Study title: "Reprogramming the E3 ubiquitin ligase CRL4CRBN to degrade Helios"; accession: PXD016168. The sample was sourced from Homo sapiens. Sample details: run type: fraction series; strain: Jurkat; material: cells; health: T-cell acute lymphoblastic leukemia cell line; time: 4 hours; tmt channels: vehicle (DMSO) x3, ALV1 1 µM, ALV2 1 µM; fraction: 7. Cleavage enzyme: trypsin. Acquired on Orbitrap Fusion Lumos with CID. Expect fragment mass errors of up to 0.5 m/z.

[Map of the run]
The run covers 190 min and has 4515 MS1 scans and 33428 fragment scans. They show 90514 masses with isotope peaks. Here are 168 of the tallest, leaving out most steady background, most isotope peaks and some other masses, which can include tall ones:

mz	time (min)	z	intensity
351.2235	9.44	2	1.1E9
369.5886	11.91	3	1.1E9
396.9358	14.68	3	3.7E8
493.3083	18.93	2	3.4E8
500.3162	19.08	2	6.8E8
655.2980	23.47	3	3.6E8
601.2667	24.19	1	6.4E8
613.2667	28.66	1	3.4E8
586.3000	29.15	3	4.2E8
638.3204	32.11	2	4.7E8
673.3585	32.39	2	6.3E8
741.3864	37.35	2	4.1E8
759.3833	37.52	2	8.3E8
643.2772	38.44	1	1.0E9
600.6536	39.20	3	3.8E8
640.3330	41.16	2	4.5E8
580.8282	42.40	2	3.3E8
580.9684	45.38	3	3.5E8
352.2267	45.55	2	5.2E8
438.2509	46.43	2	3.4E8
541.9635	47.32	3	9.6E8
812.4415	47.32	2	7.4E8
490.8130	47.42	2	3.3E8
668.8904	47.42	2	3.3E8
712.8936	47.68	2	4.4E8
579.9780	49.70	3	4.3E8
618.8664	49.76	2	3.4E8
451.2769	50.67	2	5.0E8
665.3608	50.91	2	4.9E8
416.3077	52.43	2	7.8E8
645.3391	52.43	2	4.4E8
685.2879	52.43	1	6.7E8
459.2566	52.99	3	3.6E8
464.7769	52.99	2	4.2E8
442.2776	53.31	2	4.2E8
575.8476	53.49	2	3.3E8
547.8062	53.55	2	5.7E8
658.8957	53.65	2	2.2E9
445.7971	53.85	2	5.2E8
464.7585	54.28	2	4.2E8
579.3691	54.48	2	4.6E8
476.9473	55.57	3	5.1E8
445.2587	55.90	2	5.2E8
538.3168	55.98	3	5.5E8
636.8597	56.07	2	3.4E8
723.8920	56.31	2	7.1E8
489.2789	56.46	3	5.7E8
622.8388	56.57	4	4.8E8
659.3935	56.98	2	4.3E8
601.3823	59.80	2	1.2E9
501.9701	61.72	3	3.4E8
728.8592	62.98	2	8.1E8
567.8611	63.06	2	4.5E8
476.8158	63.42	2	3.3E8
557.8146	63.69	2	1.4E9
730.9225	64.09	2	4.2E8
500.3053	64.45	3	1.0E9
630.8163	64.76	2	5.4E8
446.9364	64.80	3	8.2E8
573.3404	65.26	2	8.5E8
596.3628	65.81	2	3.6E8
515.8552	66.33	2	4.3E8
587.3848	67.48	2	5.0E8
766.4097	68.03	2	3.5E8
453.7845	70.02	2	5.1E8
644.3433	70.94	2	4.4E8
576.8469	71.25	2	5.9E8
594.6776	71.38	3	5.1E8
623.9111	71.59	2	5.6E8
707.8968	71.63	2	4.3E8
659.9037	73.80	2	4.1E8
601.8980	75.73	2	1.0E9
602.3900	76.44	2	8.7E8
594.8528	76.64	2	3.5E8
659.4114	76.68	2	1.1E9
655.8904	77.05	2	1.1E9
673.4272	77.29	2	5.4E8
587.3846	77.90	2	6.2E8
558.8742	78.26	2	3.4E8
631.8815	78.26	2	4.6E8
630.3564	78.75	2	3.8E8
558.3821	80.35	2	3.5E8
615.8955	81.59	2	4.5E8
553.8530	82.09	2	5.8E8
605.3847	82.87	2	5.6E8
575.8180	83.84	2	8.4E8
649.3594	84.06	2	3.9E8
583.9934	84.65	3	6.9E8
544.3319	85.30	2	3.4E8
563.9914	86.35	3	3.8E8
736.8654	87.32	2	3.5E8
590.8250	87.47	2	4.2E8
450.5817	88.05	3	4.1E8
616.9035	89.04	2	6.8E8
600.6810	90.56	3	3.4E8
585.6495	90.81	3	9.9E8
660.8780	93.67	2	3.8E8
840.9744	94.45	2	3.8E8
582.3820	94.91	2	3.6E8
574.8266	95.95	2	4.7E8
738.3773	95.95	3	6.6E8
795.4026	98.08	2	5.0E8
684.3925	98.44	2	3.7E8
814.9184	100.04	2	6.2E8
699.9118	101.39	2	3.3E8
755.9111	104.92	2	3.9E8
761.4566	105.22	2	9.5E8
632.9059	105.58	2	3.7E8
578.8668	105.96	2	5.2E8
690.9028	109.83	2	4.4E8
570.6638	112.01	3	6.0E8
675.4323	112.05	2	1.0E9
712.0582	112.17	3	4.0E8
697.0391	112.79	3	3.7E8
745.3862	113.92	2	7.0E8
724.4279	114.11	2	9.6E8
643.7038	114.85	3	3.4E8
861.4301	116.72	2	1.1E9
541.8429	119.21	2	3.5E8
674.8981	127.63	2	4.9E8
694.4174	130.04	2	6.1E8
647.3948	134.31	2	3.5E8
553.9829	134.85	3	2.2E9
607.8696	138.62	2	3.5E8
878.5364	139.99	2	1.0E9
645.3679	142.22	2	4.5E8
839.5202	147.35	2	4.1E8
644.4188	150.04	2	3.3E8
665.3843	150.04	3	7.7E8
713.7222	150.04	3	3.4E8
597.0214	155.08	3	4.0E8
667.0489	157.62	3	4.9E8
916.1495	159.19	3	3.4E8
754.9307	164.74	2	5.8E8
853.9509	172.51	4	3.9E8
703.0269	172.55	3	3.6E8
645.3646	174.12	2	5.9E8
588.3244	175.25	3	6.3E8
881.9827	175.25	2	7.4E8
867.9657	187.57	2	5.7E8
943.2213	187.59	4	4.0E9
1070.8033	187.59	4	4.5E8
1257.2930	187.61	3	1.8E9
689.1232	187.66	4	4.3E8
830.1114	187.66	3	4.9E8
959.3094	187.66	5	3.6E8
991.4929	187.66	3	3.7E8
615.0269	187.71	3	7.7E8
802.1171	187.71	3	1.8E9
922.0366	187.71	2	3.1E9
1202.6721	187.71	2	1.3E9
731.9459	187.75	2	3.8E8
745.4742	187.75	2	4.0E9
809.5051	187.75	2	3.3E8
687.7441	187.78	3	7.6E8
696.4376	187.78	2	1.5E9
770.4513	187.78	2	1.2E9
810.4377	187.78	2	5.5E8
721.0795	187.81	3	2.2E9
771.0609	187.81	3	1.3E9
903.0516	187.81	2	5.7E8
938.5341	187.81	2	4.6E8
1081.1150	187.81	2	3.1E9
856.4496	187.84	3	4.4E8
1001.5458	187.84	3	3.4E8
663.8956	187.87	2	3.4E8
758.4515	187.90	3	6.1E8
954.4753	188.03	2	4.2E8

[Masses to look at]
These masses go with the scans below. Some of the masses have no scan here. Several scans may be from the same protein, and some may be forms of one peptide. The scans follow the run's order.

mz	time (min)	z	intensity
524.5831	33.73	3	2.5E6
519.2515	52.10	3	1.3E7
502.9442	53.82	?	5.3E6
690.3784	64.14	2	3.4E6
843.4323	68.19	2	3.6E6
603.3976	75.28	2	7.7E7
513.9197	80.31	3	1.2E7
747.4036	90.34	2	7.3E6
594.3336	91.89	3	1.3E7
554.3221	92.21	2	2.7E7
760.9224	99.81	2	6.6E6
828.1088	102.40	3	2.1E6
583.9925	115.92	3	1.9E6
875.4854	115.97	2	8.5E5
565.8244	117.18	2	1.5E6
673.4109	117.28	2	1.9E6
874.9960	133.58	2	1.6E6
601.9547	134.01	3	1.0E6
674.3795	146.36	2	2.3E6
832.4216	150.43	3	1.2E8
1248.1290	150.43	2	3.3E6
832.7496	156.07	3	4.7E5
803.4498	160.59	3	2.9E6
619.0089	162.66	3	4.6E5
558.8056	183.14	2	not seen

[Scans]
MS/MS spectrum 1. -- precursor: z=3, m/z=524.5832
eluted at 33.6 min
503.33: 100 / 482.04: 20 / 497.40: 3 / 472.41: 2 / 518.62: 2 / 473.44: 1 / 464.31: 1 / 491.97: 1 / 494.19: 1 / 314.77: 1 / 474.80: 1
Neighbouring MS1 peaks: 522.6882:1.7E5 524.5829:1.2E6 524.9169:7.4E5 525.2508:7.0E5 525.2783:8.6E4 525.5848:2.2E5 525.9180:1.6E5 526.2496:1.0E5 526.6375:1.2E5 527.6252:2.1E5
Assigned peaks:
  482.04 y3+ +M[+15.9949]C[+57.0215]R
Peptide call: [+229.1629]-RLEWEM[+15.9949]M[+15.9949]C[+57.0215]R, probability 0.90

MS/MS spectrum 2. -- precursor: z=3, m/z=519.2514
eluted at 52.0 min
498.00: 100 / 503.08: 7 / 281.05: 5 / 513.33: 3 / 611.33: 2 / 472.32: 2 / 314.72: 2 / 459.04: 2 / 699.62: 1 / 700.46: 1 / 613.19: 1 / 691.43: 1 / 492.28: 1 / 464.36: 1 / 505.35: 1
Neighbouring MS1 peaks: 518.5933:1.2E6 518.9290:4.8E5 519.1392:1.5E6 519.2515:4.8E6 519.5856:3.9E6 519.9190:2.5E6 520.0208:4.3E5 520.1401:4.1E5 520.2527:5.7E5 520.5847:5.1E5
Assigned peaks:
  613.19 y4+
  472.32 b5++
  513.33 precursor-H2O+++
Peptide call: [+229.1629]-RLEWEM[+15.9949]MC[+57.0215]R, probability 0.55 or [+229.1629]-RLEWEMM[+15.9949]C[+57.0215]R, probability 0.35
These differ only in where the modification sits.

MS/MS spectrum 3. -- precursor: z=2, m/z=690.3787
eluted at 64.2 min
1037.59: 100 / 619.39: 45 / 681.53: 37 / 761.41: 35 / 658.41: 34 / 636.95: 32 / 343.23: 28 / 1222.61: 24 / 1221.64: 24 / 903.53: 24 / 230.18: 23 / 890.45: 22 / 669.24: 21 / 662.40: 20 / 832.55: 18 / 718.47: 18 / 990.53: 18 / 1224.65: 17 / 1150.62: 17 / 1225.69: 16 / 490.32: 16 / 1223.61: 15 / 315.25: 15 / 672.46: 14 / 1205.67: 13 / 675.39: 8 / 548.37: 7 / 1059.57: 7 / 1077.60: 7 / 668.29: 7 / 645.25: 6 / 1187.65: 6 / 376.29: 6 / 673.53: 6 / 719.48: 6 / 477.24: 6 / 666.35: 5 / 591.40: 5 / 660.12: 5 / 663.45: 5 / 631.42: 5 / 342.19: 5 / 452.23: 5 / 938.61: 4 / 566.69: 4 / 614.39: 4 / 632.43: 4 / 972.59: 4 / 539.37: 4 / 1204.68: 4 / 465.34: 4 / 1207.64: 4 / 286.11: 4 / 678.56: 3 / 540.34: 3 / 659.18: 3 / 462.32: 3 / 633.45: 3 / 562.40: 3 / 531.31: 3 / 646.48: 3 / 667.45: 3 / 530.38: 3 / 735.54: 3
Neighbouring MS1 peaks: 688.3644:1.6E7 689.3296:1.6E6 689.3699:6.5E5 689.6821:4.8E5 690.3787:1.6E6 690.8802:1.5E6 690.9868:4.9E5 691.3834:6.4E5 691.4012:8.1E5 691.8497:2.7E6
Assigned peaks:
  477.24 y4+
  548.37 y5+ +A
  662.40 y6+ +N
  761.41 y7+ +V
  890.45 y8+ +E
  1037.59 y9+ +F
  343.23 b1+ +[+229.1629]-I
  490.32 b2+ +F
  619.39 b3+ +E
  718.47 b4+ +V
  832.55 b5+ +N
  903.53 b6+ +A
  990.53 b7+ +S
  1077.60 b8+ +S
  1205.67 b9+ +Q
  286.11 y2-NH3+
  530.38 y5-H2O+
  531.31 y5-NH3+
  645.25 y6-NH3+
  972.59 b7-H2O+
  1059.57 b8-H2O+
  1187.65 b9-H2O+
  315.25 a1+
  462.32 a2+
  591.40 a3+
  681.53 precursor-H2O++
  663.45 y6+ isotope
  719.48 b4+ isotope
Peptide call: [+229.1629]-IFEVNASSQR, probability 0.99

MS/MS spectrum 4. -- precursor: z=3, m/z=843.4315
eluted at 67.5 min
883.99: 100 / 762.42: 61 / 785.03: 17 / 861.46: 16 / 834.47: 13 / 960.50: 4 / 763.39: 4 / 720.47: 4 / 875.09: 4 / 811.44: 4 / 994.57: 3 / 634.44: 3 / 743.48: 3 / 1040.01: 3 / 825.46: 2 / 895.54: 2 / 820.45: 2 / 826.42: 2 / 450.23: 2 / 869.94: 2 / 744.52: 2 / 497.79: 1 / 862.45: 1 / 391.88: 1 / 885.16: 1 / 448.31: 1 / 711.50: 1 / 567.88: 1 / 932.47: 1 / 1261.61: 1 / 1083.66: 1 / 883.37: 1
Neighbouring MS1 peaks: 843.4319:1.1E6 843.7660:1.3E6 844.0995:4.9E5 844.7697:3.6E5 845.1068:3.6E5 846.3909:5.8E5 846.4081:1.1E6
Assigned peaks:
  450.23 y4+
  762.42 y7+ +PSQ
  861.46 y8+ +V
  960.50 y9+ +V
  1261.61 y12+ +GDE
  895.54 b7+
  994.57 b8+ +V
  634.44 b11++ +SAD
  720.47 b13++ +GD
  785.03 b14++ +E
  834.47 b15++ +V
  883.99 b16++ +V
  1040.01 b19++ +PSQ
  825.46 b15-H2O++
  875.09 b16-H2O++
  763.39 y7+ isotope
  862.45 y8+ isotope
Peptide call: [+229.1629]-HSGSLALVSADGDEVVPSQSTSR, probability 0.99

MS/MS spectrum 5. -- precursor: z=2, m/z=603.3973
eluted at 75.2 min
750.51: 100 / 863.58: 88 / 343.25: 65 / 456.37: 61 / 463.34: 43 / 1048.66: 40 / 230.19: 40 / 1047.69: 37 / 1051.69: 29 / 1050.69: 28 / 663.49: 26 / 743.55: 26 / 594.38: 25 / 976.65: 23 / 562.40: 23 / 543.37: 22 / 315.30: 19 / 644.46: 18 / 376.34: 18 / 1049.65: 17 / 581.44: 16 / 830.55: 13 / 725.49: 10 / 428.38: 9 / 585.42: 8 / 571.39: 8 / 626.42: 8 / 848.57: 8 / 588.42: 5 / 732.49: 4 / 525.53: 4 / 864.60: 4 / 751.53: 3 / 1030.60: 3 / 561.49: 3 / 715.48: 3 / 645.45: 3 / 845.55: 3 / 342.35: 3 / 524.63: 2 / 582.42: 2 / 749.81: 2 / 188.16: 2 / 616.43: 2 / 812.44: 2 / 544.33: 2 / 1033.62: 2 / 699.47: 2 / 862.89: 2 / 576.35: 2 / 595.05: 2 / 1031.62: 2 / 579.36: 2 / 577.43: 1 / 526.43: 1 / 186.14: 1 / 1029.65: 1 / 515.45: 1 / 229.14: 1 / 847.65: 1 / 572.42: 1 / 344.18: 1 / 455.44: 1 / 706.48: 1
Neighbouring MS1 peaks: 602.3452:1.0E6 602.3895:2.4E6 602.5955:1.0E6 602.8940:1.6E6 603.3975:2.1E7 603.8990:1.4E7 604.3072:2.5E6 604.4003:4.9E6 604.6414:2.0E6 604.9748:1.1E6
Assigned peaks:
  376.34 y1+ +K[+229.1629]
  463.34 y2+ +S
  562.40 y3+ +V
  663.49 y4+ +T
  750.51 y5+ +S
  863.58 y6+ +I
  343.25 b1+ +[+229.1629]-L
  456.37 b2+ +I
  543.37 b3+ +S
  644.46 b4+ +T
  743.55 b5+ +V
  830.55 b6+ +S
  732.49 y5-H2O+
  845.55 y6-H2O+
  525.53 b3-H2O+
  626.42 b4-H2O+
  725.49 b5-H2O+
  812.44 b6-H2O+
  315.30 a1+
  428.38 a2+
  515.45 a3+
  616.43 a4+
  715.48 a5+
  594.38 precursor-H2O++
  526.43 b3-H2O+ isotope
  751.53 y5+ isotope
  864.60 y6+ isotope
Peptide call: [+229.1629]-LISTVSK[+229.1629], probability 0.99

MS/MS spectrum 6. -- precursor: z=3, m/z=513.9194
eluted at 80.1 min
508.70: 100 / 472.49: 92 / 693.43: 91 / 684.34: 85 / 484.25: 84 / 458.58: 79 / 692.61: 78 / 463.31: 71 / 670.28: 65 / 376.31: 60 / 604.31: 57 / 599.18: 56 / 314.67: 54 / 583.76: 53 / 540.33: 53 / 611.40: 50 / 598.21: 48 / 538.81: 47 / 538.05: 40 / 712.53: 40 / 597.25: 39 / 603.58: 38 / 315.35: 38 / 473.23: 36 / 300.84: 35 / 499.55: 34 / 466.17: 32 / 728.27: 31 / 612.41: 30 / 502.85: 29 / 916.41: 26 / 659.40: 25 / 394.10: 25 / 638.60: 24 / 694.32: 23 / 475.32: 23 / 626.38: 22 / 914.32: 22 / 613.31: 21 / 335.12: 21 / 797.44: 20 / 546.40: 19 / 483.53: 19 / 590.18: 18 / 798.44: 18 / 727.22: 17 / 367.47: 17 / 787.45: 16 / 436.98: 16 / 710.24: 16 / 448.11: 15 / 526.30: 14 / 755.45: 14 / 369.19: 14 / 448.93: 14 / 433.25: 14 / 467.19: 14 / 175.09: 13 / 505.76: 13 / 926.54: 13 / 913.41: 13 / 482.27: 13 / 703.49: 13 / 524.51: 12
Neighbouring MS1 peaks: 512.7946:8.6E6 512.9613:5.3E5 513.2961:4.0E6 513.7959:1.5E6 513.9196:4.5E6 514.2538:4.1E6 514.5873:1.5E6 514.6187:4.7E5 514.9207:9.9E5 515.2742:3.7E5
Assigned peaks:
  175.09 y1+ +R
  335.12 y2+ +C[+57.0215]
  466.17 y3+ +M
  597.25 y4+ +M
  499.55 b2+ +[+229.1629]-RL
  314.67 b3++ +E
  472.49 b5++ +WE
  538.05 b6++ +M
  603.58 b7++ +M
  482.27 b2-NH3+
  467.19 y3+ isotope
Peptide call: [+229.1629]-RLEWEMMC[+57.0215]R, probability 0.99

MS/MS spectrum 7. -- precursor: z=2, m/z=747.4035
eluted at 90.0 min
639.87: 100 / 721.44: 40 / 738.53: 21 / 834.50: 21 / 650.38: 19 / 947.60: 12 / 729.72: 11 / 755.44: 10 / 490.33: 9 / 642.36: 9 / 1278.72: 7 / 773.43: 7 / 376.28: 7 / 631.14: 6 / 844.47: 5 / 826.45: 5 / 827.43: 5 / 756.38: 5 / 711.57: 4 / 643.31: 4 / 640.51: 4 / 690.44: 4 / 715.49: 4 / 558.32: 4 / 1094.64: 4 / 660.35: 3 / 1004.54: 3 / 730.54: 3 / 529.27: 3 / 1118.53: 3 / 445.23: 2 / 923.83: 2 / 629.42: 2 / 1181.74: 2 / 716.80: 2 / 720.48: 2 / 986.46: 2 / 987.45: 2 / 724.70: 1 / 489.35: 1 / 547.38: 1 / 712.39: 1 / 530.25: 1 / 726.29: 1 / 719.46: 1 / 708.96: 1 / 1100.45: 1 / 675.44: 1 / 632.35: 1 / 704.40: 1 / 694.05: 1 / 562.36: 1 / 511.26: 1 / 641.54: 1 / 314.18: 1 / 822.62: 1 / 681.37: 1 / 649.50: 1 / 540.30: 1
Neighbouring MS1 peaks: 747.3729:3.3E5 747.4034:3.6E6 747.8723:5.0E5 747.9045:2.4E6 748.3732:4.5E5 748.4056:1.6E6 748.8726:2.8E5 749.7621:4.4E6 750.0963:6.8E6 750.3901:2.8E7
Assigned peaks:
  376.28 y1+ +K[+229.1629]
  490.33 y2+ +N
  650.38 y3+ +C[+57.0215]
  721.44 y4+ +A
  834.50 y5+ +I
  947.60 y6+ +L
  1094.64 y7+ +F
  1278.72 y9+ +PS
  639.87 y9++
  690.44 y10++ +T
  660.35 b6+
  773.43 b7+ +I
  844.47 b8+ +A
  1004.54 b9+ +C[+57.0215]
  1118.53 b10+ +N
  529.27 b5-H2O+
  642.36 b6-H2O+
  755.44 b7-H2O+
  826.45 b8-H2O+
  738.53 precursor-H2O++
Peptide call: NTPSFLIAC[+57.0215]NK[+229.1629], probability 0.99

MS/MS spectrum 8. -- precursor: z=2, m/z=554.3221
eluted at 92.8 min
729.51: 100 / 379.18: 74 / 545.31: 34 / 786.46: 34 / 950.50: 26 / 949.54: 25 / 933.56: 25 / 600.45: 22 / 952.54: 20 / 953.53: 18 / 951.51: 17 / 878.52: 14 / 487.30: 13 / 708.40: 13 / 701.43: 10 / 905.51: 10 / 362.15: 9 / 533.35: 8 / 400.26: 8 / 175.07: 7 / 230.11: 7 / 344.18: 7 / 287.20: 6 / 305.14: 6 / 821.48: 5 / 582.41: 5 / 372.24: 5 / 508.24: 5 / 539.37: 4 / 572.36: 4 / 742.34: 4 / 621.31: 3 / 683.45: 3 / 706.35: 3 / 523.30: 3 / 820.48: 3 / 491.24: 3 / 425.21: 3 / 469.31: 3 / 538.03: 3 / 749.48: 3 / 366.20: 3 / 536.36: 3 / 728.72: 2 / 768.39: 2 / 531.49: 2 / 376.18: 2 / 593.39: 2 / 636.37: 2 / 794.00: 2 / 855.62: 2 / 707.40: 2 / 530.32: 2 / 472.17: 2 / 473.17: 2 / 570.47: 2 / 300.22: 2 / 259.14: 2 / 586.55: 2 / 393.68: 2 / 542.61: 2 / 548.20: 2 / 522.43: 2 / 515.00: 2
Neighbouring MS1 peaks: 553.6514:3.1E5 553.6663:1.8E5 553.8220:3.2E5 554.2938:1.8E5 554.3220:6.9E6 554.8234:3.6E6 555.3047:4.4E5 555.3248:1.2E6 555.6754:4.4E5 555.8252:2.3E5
Assigned peaks:
  175.07 y1+ +R
  379.18 y3+ +GF
  508.24 y4+ +E
  621.31 y5+ +I
  708.40 y6+ +S
  821.48 y7+ +L
  287.20 b1+ +[+229.1629]-G
  400.26 b2+ +L
  487.30 b3+ +S
  600.45 b4+ +I
  729.51 b5+ +E
  786.46 b6+ +G
  933.56 b7+ +F
  305.14 y2-NH3+
  362.15 y3-NH3+
  491.24 y4-NH3+
  469.31 b3-H2O+
  582.41 b4-H2O+
  768.39 b6-H2O+
  372.24 a2+
  572.36 a4+
  701.43 a5+
  905.51 a7+
  545.31 precursor-H2O++
Peptide call: [+229.1629]-GLSIEGFR, probability 0.99

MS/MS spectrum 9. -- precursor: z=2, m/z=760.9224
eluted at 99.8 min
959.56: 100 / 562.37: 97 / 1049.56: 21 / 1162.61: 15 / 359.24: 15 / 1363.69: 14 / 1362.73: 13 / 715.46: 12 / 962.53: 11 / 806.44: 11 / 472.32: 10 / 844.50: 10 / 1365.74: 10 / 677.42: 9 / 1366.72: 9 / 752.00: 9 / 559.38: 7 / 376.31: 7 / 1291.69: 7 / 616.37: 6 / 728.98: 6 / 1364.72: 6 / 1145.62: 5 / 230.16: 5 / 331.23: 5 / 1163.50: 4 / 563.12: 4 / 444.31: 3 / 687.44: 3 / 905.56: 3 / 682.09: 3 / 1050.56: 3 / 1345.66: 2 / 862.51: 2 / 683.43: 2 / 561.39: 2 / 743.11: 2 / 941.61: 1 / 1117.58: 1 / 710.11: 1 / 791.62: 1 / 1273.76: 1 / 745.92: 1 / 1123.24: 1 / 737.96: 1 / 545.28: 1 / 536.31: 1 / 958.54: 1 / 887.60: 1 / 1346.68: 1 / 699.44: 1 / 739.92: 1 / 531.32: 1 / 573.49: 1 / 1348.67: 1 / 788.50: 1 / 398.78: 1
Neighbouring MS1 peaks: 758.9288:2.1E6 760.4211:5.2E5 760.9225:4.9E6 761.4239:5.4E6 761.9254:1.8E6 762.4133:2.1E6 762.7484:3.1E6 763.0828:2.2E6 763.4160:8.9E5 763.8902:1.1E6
Assigned peaks:
  376.31 y1+ +K[+229.1629]
  562.37 y2+ +W
  677.42 y3+ +D
  806.44 y4+ +E
  905.56 y5+ +V
  962.53 y6+ +G
  1049.56 y7+ +S
  1162.61 y8+ +I
  359.24 b1+ +[+229.1629]-E
  472.32 b2+ +I
  559.38 b3+ +S
  616.37 b4+ +G
  715.46 b5+ +V
  844.50 b6+ +E
  959.56 b7+ +D
  331.23 a1+
  444.31 a2+
  531.32 a3+
  687.44 a5+
  752.00 precursor-H2O++
  1050.56 y7+ isotope
  1163.50 y8+ isotope
Peptide call: [+229.1629]-EISGVEDWK[+229.1629], probability 0.99

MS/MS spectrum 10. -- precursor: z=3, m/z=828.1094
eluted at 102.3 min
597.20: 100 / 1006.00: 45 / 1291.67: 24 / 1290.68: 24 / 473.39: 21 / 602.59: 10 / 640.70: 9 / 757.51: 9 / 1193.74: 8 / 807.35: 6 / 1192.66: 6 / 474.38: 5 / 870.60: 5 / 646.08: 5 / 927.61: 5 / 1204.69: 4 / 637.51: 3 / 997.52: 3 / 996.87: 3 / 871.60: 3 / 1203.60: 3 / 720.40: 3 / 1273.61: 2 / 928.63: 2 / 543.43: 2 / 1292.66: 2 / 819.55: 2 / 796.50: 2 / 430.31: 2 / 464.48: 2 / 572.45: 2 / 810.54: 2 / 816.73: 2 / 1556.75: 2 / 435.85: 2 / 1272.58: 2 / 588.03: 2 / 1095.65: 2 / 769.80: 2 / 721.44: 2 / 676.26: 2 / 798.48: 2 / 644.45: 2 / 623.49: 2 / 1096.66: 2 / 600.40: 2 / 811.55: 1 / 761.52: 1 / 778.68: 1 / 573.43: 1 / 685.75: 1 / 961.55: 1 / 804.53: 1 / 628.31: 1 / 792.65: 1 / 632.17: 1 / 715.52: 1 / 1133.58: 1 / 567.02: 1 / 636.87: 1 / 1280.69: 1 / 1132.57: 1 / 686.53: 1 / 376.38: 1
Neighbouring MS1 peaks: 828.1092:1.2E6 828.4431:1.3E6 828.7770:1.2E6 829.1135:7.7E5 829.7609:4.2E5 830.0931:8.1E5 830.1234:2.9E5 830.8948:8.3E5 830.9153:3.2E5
Assigned peaks:
  473.39 y2+ +PK[+229.1629]
  572.45 y3+ +V
  870.60 y6+ +PSN
  927.61 y7+ +G
  464.48 y7++
  1192.66 y10+ +PPA
  597.20 y10++
  640.70 y11++ +S
  1203.60 b9+
  602.59 b9++
  1290.68 b10+ +S
  646.08 b10++
  1273.61 b10-NH3+
  430.31 a2+
  474.38 y2+ isotope
  871.60 y6+ isotope
  928.63 y7+ isotope
  1291.67 b10+ isotope
Peptide call: [+229.1629]-N[+0.9840]LFNNQGNASPPAGPSNVPK[+229.1629], probability 0.35 or [+229.1629]-NLFNN[+0.9840]QGNASPPAGPSNVPK[+229.1629], probability 0.25 or [+229.1629]-NLFN[+0.9840]NQGNASPPAGPSNVPK[+229.1629], probability 0.25 or [+229.1629]-NLFNNQ[+0.9840]GNASPPAGPSNVPK[+229.1629], probability 0.05
These differ only in where the modification sits.

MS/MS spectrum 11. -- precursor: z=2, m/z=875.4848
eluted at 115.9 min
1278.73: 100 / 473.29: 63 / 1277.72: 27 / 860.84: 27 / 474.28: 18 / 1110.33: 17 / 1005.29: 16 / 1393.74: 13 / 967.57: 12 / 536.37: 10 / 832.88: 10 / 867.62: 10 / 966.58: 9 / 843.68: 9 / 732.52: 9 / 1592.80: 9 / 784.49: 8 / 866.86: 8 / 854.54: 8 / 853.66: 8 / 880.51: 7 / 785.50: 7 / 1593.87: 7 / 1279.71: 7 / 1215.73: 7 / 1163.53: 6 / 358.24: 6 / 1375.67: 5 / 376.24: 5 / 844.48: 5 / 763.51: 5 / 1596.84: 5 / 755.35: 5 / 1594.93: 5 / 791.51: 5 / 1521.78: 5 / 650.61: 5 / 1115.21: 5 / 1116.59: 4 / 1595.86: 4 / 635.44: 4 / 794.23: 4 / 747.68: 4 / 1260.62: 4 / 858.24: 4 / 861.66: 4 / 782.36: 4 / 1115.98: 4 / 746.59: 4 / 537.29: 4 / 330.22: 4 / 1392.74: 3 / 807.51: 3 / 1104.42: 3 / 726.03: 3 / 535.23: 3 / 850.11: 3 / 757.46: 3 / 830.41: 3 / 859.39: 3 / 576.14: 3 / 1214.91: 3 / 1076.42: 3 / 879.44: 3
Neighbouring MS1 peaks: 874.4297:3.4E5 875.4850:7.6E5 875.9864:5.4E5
Assigned peaks:
  376.24 y1+ +K[+229.1629]
  536.37 y2+ +C[+57.0215]
  635.44 y3+ +V
  782.36 y4+ +F
  966.58 y6+ +SP
  1277.72 y9+ +PTL
  1392.74 y10+ +D
  358.24 b1+ +[+229.1629]-Q
  473.29 b2+ +D
  784.49 b5+ +PTL
  1375.67 y10-NH3+
  854.54 b6-NH3+
  330.22 a1+
  866.86 precursor-H2O++
  474.28 b2+ isotope
  537.29 y2+ isotope
Peptide call: [+229.1629]-QDPTLSPFVC[+57.0215]K[+229.1629], probability 0.99

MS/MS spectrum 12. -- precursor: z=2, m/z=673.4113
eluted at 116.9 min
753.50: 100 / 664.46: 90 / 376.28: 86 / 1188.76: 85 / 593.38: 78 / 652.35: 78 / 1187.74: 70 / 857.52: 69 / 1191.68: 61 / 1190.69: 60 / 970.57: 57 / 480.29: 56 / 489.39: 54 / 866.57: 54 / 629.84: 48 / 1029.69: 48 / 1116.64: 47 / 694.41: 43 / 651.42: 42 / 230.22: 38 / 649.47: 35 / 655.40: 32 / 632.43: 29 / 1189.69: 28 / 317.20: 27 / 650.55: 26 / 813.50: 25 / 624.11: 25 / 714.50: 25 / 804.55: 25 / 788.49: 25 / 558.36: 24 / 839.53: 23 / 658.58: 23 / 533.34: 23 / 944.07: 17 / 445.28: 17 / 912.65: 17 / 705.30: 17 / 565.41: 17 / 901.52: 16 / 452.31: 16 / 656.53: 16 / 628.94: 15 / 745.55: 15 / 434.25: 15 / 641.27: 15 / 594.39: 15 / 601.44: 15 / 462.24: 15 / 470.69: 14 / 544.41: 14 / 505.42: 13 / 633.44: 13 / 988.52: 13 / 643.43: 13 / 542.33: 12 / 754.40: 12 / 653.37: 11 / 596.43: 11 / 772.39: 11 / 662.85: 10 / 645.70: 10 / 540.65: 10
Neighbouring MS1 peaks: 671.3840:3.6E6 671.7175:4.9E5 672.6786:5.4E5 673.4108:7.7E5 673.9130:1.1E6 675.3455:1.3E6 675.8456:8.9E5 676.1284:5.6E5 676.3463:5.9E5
Assigned peaks:
  376.28 y1+ +K[+229.1629]
  489.39 y2+ +I
  652.35 y3+ +Y
  753.50 y4+ +T
  866.57 y5+ +L
  1029.69 y6+ +Y
  317.20 b1+ +[+229.1629]-S
  480.29 b2+ +Y
  593.38 b3+ +L
  694.41 b4+ +T
  857.52 b5+ +Y
  970.57 b6+ +I
  462.24 b2-H2O+
  839.53 b5-H2O+
  452.31 a2+
  565.41 a3+
  664.46 precursor-H2O++
  594.39 b3+ isotope
  653.37 y3+ isotope
  754.40 y4+ isotope
Peptide call: [+229.1629]-SYLTYIK[+229.1629], probability 0.99

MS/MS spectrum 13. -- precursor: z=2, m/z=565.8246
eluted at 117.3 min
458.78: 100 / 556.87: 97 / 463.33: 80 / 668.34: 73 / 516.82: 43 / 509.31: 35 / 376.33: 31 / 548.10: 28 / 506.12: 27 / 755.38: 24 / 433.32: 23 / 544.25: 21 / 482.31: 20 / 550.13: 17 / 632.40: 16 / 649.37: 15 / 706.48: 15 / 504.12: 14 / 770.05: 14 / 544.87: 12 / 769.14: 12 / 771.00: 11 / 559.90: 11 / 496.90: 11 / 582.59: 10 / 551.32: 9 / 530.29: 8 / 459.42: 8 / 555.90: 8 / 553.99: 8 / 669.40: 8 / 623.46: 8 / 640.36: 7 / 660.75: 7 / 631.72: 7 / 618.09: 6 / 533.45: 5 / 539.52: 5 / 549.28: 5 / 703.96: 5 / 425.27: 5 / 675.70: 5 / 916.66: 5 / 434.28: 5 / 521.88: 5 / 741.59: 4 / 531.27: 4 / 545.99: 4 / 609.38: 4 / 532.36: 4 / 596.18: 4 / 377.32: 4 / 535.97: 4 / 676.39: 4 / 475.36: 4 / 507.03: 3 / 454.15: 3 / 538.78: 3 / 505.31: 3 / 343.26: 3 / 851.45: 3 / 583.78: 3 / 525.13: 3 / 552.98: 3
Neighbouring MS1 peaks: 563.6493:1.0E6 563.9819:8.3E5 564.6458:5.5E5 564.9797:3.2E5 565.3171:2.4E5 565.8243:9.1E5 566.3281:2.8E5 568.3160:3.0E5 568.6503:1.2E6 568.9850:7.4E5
Assigned peaks:
  376.33 y1+ +K[+229.1629]
  463.33 y2+ +S
  649.37 y3+ +W
  706.48 y4+ +G
  916.66 y6+ +PL
  458.78 y6++
  509.31 y7++ +T
  425.27 b4+
  482.31 b5+ +G
  668.34 b6+ +W
  755.38 b7+ +S
  632.40 y3-NH3+
  640.36 a6+
  556.87 precursor-H2O++
  377.32 y1+ isotope
  669.40 b6+ isotope
Peptide call: [+42.0106]-ATPLGWSK[+229.1629], probability 0.99

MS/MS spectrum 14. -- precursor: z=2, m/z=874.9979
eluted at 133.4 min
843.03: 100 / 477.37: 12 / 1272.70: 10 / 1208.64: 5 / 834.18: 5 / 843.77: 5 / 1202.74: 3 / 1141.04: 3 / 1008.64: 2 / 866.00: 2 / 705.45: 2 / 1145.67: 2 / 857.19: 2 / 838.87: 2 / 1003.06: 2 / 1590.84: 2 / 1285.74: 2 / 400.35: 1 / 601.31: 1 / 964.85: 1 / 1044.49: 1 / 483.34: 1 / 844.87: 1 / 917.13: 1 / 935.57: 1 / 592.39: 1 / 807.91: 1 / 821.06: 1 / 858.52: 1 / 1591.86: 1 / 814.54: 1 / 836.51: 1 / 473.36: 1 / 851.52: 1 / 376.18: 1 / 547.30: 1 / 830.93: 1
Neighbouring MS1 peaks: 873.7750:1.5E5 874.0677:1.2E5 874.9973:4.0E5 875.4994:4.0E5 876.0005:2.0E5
Assigned peaks:
  477.37 y2+ +TK[+229.1629]
  592.39 y3+ +D
  705.45 y4+ +L
  1202.74 y9+
  400.35 b2+ +[+229.1629]-GL
  814.54 b6+
  1272.70 b10+
  866.00 precursor-H2O++
Peptide call: [+229.1629]-GLM[+15.9949]GPLTELDTK[+229.1629], probability 0.99

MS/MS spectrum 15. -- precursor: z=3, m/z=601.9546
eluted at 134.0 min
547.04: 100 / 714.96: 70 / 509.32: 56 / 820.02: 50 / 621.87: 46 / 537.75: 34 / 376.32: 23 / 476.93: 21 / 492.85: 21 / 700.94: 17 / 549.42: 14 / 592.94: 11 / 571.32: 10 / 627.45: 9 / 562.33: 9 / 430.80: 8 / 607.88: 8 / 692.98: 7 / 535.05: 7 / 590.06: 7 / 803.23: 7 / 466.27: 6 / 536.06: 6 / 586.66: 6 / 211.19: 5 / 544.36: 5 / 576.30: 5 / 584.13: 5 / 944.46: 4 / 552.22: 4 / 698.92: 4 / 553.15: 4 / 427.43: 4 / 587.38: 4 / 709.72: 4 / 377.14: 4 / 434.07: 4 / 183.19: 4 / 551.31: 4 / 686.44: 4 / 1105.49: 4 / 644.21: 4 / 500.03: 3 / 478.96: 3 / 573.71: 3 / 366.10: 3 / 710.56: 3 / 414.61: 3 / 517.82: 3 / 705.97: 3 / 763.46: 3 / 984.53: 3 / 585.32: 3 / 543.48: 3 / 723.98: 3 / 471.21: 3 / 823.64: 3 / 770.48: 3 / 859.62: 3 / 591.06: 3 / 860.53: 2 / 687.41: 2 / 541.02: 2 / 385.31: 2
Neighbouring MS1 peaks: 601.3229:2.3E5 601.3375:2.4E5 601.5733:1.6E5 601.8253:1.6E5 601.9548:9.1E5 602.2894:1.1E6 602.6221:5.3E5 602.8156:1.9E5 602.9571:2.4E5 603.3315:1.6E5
Assigned peaks:
  376.32 y3+ +PIF
  562.33 y4+ +W
  770.48 y6+ +AH
  944.46 y8+ +SS
  537.75 y9++ +E
  571.32 b3+ +[+229.1629]-GFH
  430.80 b5++ +C[+57.0215]E
  517.82 b7++ +SS
  1105.49 b8+ +A
  621.87 b9++ +H
  714.96 b10++ +W
  476.93 b10+++
  763.46 b11++ +P
  820.02 b12++ +I
  547.04 b12+++
  377.14 y3+ isotope
Peptide call: [+229.1629]-GFHC[+57.0215]ESSAHWPIF, probability 0.99

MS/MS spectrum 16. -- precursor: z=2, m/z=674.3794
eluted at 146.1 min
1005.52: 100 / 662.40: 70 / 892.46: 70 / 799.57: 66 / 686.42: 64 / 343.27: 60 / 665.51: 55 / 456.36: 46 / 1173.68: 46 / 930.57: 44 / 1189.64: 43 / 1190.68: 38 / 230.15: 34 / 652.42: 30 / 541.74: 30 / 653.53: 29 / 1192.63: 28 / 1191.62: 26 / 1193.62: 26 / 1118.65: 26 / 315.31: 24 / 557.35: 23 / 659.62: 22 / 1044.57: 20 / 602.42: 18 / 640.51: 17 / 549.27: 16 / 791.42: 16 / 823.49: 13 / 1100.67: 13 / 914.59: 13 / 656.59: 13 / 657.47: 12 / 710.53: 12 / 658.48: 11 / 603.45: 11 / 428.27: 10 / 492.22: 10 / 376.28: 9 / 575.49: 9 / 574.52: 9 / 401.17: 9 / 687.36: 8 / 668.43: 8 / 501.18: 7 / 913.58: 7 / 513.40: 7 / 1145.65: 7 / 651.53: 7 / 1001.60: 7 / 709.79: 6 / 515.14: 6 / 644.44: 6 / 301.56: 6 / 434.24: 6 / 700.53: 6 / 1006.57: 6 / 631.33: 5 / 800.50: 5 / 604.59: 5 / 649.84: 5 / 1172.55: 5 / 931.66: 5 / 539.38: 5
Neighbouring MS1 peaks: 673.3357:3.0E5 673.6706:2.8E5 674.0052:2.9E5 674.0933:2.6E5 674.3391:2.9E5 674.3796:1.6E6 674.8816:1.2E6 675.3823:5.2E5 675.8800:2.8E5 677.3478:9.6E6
Assigned peaks:
  549.27 y4+
  662.40 y5+ +L
  791.42 y6+ +E
  892.46 y7+ +T
  1005.52 y8+ +I
  343.27 b1+ +[+229.1629]-L
  456.36 b2+ +I
  557.35 b3+ +T
  686.42 b4+ +E
  799.57 b5+ +L
  930.57 b6+ +M
  1044.57 b7+ +N
  1173.68 b8+ +E
  401.17 y3-NH3+
  644.44 y5-H2O+
  539.38 b3-H2O+
  668.43 b4-H2O+
  913.58 b6-NH3+
  315.31 a1+
  428.27 a2+
  1145.65 a8+
  665.51 precursor-H2O++
  687.36 b4+ isotope
  800.50 b5+ isotope
  931.66 b6+ isotope
  1006.57 y8+ isotope
Peptide call: [+229.1629]-LITELMNER, probability 0.99

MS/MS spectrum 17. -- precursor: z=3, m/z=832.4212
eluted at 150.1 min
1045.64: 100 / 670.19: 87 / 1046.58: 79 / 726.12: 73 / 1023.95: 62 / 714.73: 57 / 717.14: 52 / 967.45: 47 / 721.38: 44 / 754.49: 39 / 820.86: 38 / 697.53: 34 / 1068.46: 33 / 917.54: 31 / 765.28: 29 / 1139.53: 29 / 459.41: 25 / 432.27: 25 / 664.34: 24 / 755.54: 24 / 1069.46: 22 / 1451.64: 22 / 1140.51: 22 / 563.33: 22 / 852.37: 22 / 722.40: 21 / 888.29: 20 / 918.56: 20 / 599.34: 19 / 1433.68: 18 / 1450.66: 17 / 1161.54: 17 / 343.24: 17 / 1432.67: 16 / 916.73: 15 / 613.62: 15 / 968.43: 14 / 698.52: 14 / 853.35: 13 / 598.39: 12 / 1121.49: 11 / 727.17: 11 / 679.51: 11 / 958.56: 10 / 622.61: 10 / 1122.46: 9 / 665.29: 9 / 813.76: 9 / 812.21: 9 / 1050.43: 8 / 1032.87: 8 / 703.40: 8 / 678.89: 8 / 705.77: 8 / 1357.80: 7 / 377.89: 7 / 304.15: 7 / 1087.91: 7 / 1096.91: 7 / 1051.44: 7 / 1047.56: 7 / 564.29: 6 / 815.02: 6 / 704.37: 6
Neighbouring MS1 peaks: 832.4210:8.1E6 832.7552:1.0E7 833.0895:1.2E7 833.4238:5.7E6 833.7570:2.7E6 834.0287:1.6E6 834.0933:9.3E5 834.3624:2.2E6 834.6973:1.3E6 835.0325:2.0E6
Assigned peaks:
  304.15 y2+ +ER
  432.27 y3+ +Q
  563.33 y4+ +M
  664.34 y5+ +T
  721.38 y6+ +G
  852.37 y7+ +M
  967.45 y8+ +D
  1068.46 y9+ +T
  1139.53 y10+ +A
  1450.66 y13+ +PTL
  726.12 y13++
  343.24 b1+ +[+229.1629]-I
  598.39 b4+ +PSA
  697.53 b5+ +V
  754.49 b6+ +G
  377.89 b6++
  917.54 b7+ +Y
  459.41 b7++
  1045.64 b8+ +Q
  622.61 b10++ +PT
  678.89 b11++ +L
  714.73 b12++ +A
  765.28 b13++ +T
  888.29 b15++ +DM
  916.73 b16++ +G
  1032.87 b18++ +TM
  1096.91 b19++ +Q
  1161.54 b20++ +E
  703.40 y6-H2O+
  1050.43 y9-H2O+
  1121.49 y10-H2O+
  1432.67 y13-H2O+
  1433.68 y13-NH3+
  613.62 b10-H2O++
  670.19 b11-H2O++
  813.76 b14-H2O++
  564.29 y4+ isotope
  665.29 y5+ isotope
  698.52 b5+ isotope
  722.40 y6+ isotope
  755.54 b6+ isotope
  853.35 y7+ isotope
  918.56 b7+ isotope
  968.43 y8+ isotope
  1046.58 b8+ isotope
  1069.46 y9+ isotope
  1122.46 y10-H2O+ isotope
  1140.51 y10+ isotope
Peptide call: [+229.1629]-IPSAVGYQPTLATDMGTMQER, probability 0.99

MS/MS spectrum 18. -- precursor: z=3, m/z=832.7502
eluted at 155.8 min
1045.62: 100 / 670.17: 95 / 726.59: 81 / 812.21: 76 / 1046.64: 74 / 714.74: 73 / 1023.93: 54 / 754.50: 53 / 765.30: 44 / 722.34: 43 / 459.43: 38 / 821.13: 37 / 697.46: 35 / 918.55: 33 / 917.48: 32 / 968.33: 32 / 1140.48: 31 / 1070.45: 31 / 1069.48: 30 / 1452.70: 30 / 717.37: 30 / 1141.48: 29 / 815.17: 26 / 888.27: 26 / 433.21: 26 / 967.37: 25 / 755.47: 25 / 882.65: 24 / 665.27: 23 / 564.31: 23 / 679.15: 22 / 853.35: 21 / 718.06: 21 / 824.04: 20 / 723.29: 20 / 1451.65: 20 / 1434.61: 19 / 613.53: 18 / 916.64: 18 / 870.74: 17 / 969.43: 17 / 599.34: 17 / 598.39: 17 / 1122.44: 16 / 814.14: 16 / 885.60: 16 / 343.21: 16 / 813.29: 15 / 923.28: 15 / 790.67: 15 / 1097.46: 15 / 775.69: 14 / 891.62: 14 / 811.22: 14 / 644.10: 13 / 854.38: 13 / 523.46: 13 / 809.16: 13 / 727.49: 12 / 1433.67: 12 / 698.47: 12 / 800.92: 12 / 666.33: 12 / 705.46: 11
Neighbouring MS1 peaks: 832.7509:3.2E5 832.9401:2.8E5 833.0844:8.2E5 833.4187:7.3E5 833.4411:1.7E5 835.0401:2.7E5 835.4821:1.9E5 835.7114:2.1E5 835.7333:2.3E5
Relative to scan 17, the neutral mass is about 0.99 Da heavier. Recurring here: scan 17's b7++, b8+, b11++, b12++, b13++, b15++, b16++ and y13++.
Assigned peaks:
  433.21 y3+ +Q[+0.9840]ER
  564.31 y4+ +M
  665.27 y5+ +T
  722.34 y6+ +G
  853.35 y7+ +M
  968.33 y8+ +D
  1069.48 y9+ +T
  1140.48 y10+ +A
  1451.65 y13+ +PTL
  726.59 y13++
  790.67 y14++ +Q
  343.21 b1+ +[+229.1629]-I
  598.39 b4+ +PSA
  697.46 b5+ +V
  754.50 b6+ +G
  917.48 b7+ +Y
  459.43 b7++
  1045.62 b8+ +Q
  523.46 b8++
  679.15 b11++ +PTL
  714.74 b12++ +A
  765.30 b13++ +T
  888.27 b15++ +DM
  916.64 b16++ +G
  1122.44 y10-H2O+
  1433.67 y13-H2O+
  1434.61 y13-NH3+
  717.37 y13-H2O++
  613.53 b10-H2O++
  670.17 b11-H2O++
  705.46 b12-H2O++
  666.33 y5+ isotope
  698.47 b5+ isotope
  723.29 y6+ isotope
  755.47 b6+ isotope
  854.38 y7+ isotope
  969.43 y8+ isotope
  1046.64 b8+ isotope
Peptide call: [+229.1629]-IPSAVGYQPTLATDMGTMQ[+0.9840]ER, probability 0.95

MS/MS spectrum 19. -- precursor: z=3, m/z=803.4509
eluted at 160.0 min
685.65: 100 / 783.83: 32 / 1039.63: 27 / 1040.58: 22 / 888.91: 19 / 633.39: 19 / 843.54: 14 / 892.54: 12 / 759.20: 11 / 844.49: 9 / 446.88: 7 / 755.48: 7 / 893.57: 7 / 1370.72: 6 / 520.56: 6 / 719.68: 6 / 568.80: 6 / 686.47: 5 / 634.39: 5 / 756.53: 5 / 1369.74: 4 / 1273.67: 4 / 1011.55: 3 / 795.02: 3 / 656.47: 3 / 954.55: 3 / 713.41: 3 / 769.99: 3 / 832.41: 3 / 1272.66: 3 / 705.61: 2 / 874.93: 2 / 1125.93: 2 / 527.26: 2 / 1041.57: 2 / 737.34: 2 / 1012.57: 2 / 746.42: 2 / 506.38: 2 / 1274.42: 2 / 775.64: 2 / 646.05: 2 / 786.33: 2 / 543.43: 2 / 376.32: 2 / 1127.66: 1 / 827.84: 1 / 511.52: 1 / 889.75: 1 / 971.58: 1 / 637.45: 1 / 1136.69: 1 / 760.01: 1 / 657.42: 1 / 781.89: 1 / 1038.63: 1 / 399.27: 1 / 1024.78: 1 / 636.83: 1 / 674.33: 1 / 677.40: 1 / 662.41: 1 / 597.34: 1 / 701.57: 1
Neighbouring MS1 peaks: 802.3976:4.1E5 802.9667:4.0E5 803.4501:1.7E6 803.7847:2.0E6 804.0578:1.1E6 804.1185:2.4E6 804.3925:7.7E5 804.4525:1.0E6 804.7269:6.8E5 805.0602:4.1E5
Assigned peaks:
  633.39 y3+ +PC[+57.0215]K[+229.1629]
  843.54 y5+ +PI
  1369.74 y10+
  685.65 y10++
  759.20 y11++ +F
  656.47 b4+
  755.48 b5+ +V
  892.54 b6+ +H
  446.88 b6++
  1039.63 b7+ +F
  520.56 b7++
  1136.69 b8+ +P
  568.80 b8++
  719.68 b11++ +PGF
  783.83 b12++ +Q
  888.91 b14++ +PI
  954.55 y6-NH3+
  634.39 y3+ isotope
  657.42 b4+ isotope
  844.49 y5+ isotope
  893.57 b6+ isotope
  1040.58 b7+ isotope
Peptide call: [+229.1629]-QANLVHFPPGFQPIPC[+57.0215]K[+229.1629], probability 0.99

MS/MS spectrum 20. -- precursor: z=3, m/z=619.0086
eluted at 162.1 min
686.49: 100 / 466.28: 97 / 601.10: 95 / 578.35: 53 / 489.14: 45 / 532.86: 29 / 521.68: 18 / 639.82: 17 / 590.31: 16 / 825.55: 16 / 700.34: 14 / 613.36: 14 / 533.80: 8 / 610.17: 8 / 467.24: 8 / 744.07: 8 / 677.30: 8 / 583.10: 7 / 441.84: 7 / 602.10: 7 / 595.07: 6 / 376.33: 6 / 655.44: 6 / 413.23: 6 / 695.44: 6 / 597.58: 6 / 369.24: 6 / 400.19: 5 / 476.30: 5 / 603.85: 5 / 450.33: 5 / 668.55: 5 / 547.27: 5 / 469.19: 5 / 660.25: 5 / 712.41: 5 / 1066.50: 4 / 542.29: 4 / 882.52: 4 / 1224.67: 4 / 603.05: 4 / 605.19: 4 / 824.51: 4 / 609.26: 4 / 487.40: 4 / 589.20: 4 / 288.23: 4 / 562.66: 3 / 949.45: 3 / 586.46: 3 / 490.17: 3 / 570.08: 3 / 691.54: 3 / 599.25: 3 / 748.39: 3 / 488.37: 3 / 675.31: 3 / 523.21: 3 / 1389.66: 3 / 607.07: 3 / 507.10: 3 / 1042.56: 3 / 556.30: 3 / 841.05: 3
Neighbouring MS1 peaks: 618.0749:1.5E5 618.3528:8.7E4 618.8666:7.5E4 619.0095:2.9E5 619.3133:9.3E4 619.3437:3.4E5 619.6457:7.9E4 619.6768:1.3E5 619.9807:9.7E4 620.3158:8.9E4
Assigned peaks:
  369.24 y3+ +PPR
  466.28 y4+ +P
  613.36 y5+ +F
  700.34 y6+ +S
  487.40 y8++ +C[+57.0215]L
  601.10 y11++ +GLG
  542.29 b3+ +[+229.1629]-SPQ
  655.44 b4+ +L
  712.41 b5+ +G
  825.55 b6+ +L
  882.52 b7+ +G
  441.84 b7++
  1042.56 b8+ +C[+57.0215]
  521.68 b8++
  578.35 b9++ +L
  1389.66 b11+ +SF
  744.07 b12++ +P
  841.05 b14++ +PP
  1224.67 b10-H2O+
  686.49 b11-H2O++
  467.24 y4+ isotope
Peptide call: [+229.1629]-SPQLGLGC[+57.0215]LSFPPPR, probability 0.99

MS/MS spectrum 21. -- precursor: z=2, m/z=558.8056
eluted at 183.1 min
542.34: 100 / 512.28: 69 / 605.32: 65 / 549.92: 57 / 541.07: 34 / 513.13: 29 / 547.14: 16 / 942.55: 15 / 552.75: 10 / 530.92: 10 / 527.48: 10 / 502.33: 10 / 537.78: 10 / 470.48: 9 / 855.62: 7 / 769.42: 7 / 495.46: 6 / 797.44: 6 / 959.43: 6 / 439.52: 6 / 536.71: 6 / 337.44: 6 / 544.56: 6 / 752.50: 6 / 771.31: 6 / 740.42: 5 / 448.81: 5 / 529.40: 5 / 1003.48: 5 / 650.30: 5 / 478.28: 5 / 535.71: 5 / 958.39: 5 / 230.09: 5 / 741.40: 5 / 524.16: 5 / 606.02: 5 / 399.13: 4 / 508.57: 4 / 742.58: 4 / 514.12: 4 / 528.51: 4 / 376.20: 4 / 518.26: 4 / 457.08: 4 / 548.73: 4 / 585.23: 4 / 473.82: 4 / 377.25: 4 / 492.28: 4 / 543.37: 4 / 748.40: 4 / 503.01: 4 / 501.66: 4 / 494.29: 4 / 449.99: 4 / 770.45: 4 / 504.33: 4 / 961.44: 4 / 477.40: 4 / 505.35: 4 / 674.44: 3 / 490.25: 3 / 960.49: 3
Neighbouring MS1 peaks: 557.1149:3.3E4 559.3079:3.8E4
Assigned peaks:
  512.28 y4+
  740.42 y6+ +ID
  490.25 b2+ +[+229.1629]-M[+15.9949]I
  605.32 b3+ +D
  855.62 b5+ +HL
  942.55 b6+ +S
  494.29 y4-H2O+
  549.92 precursor-H2O++
  513.13 y4+ isotope
Peptide call: [+229.1629]-M[+15.9949]IDHLSR, probability 0.99

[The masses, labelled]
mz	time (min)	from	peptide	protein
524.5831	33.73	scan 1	[+229.1629]-RLEWEM[+15.9949]M[+15.9949]C[+57.0215]R	RRP15
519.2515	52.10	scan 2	[+229.1629]-RLEWEM[+15.9949]MC[+57.0215]R (site uncertain)	RRP15
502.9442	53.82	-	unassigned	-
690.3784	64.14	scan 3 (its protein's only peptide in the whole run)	[+229.1629]-IFEVNASSQR	ATAD5 (rests on one peptide)
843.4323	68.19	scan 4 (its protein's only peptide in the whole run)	[+229.1629]-HSGSLALVSADGDEVVPSQSTSR	LRP12 (rests on one peptide)
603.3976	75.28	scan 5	[+229.1629]-LISTVSK[+229.1629]	RRP15
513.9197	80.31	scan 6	[+229.1629]-RLEWEMMC[+57.0215]R	RRP15
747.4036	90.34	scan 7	NTPSFLIAC[+57.0215]NK[+229.1629]	SRPRB
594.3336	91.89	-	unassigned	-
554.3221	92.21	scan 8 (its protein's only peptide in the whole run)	[+229.1629]-GLSIEGFR	IP6K1 (rests on one peptide)
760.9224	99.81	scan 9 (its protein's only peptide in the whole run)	[+229.1629]-EISGVEDWK[+229.1629]	MPHOSPH9 (rests on one peptide)
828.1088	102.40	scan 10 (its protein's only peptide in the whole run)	[+229.1629]-N[+0.9840]LFNNQGNASPPAGPSNVPK[+229.1629] (site uncertain)	FYB1 (rests on one peptide)
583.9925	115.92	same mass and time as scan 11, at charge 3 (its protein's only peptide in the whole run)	[+229.1629]-QDPTLSPFVC[+57.0215]K[+229.1629]	ZNF276 (rests on one peptide)
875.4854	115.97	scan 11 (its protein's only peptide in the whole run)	[+229.1629]-QDPTLSPFVC[+57.0215]K[+229.1629]	ZNF276 (rests on one peptide)
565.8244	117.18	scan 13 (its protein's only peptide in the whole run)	[+42.0106]-ATPLGWSK[+229.1629]	SPATA24 (rests on one peptide)
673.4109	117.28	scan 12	[+229.1629]-SYLTYIK[+229.1629]	SRP68
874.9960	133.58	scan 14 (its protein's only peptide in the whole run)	[+229.1629]-GLM[+15.9949]GPLTELDTK[+229.1629]	TADA3 (rests on one peptide)
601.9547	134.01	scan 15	[+229.1629]-GFHC[+57.0215]ESSAHWPIF	EIF3B
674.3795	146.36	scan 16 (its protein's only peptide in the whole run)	[+229.1629]-LITELMNER	RBBP8 (rests on one peptide)
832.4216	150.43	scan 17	[+229.1629]-IPSAVGYQPTLATDMGTMQER	ATP5F1B
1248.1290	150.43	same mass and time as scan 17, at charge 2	[+229.1629]-IPSAVGYQPTLATDMGTMQER	ATP5F1B
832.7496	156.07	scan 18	[+229.1629]-IPSAVGYQPTLATDMGTMQ[+0.9840]ER	ATP5F1B
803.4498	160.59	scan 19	[+229.1629]-QANLVHFPPGFQPIPC[+57.0215]K[+229.1629]	SRP68
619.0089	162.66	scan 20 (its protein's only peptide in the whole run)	[+229.1629]-SPQLGLGC[+57.0215]LSFPPPR	WRAP73 (rests on one peptide)
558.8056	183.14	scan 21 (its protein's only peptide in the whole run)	[+229.1629]-M[+15.9949]IDHLSR	CAPS2 (rests on one peptide)

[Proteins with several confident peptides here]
- Scans 1, 2, 5 and 6: 2 peptides of RRP15-like protein (RRP15, Q9Y3B9). These scans cover residues 139-147 and 201-207 of its 282 residues.
- Scans 12 and 19: 2 peptides of Signal recognition particle subunit SRP68 (SRP68, Q9UHB9). These scans cover residues 381-387 and 571-587 of its 627 residues.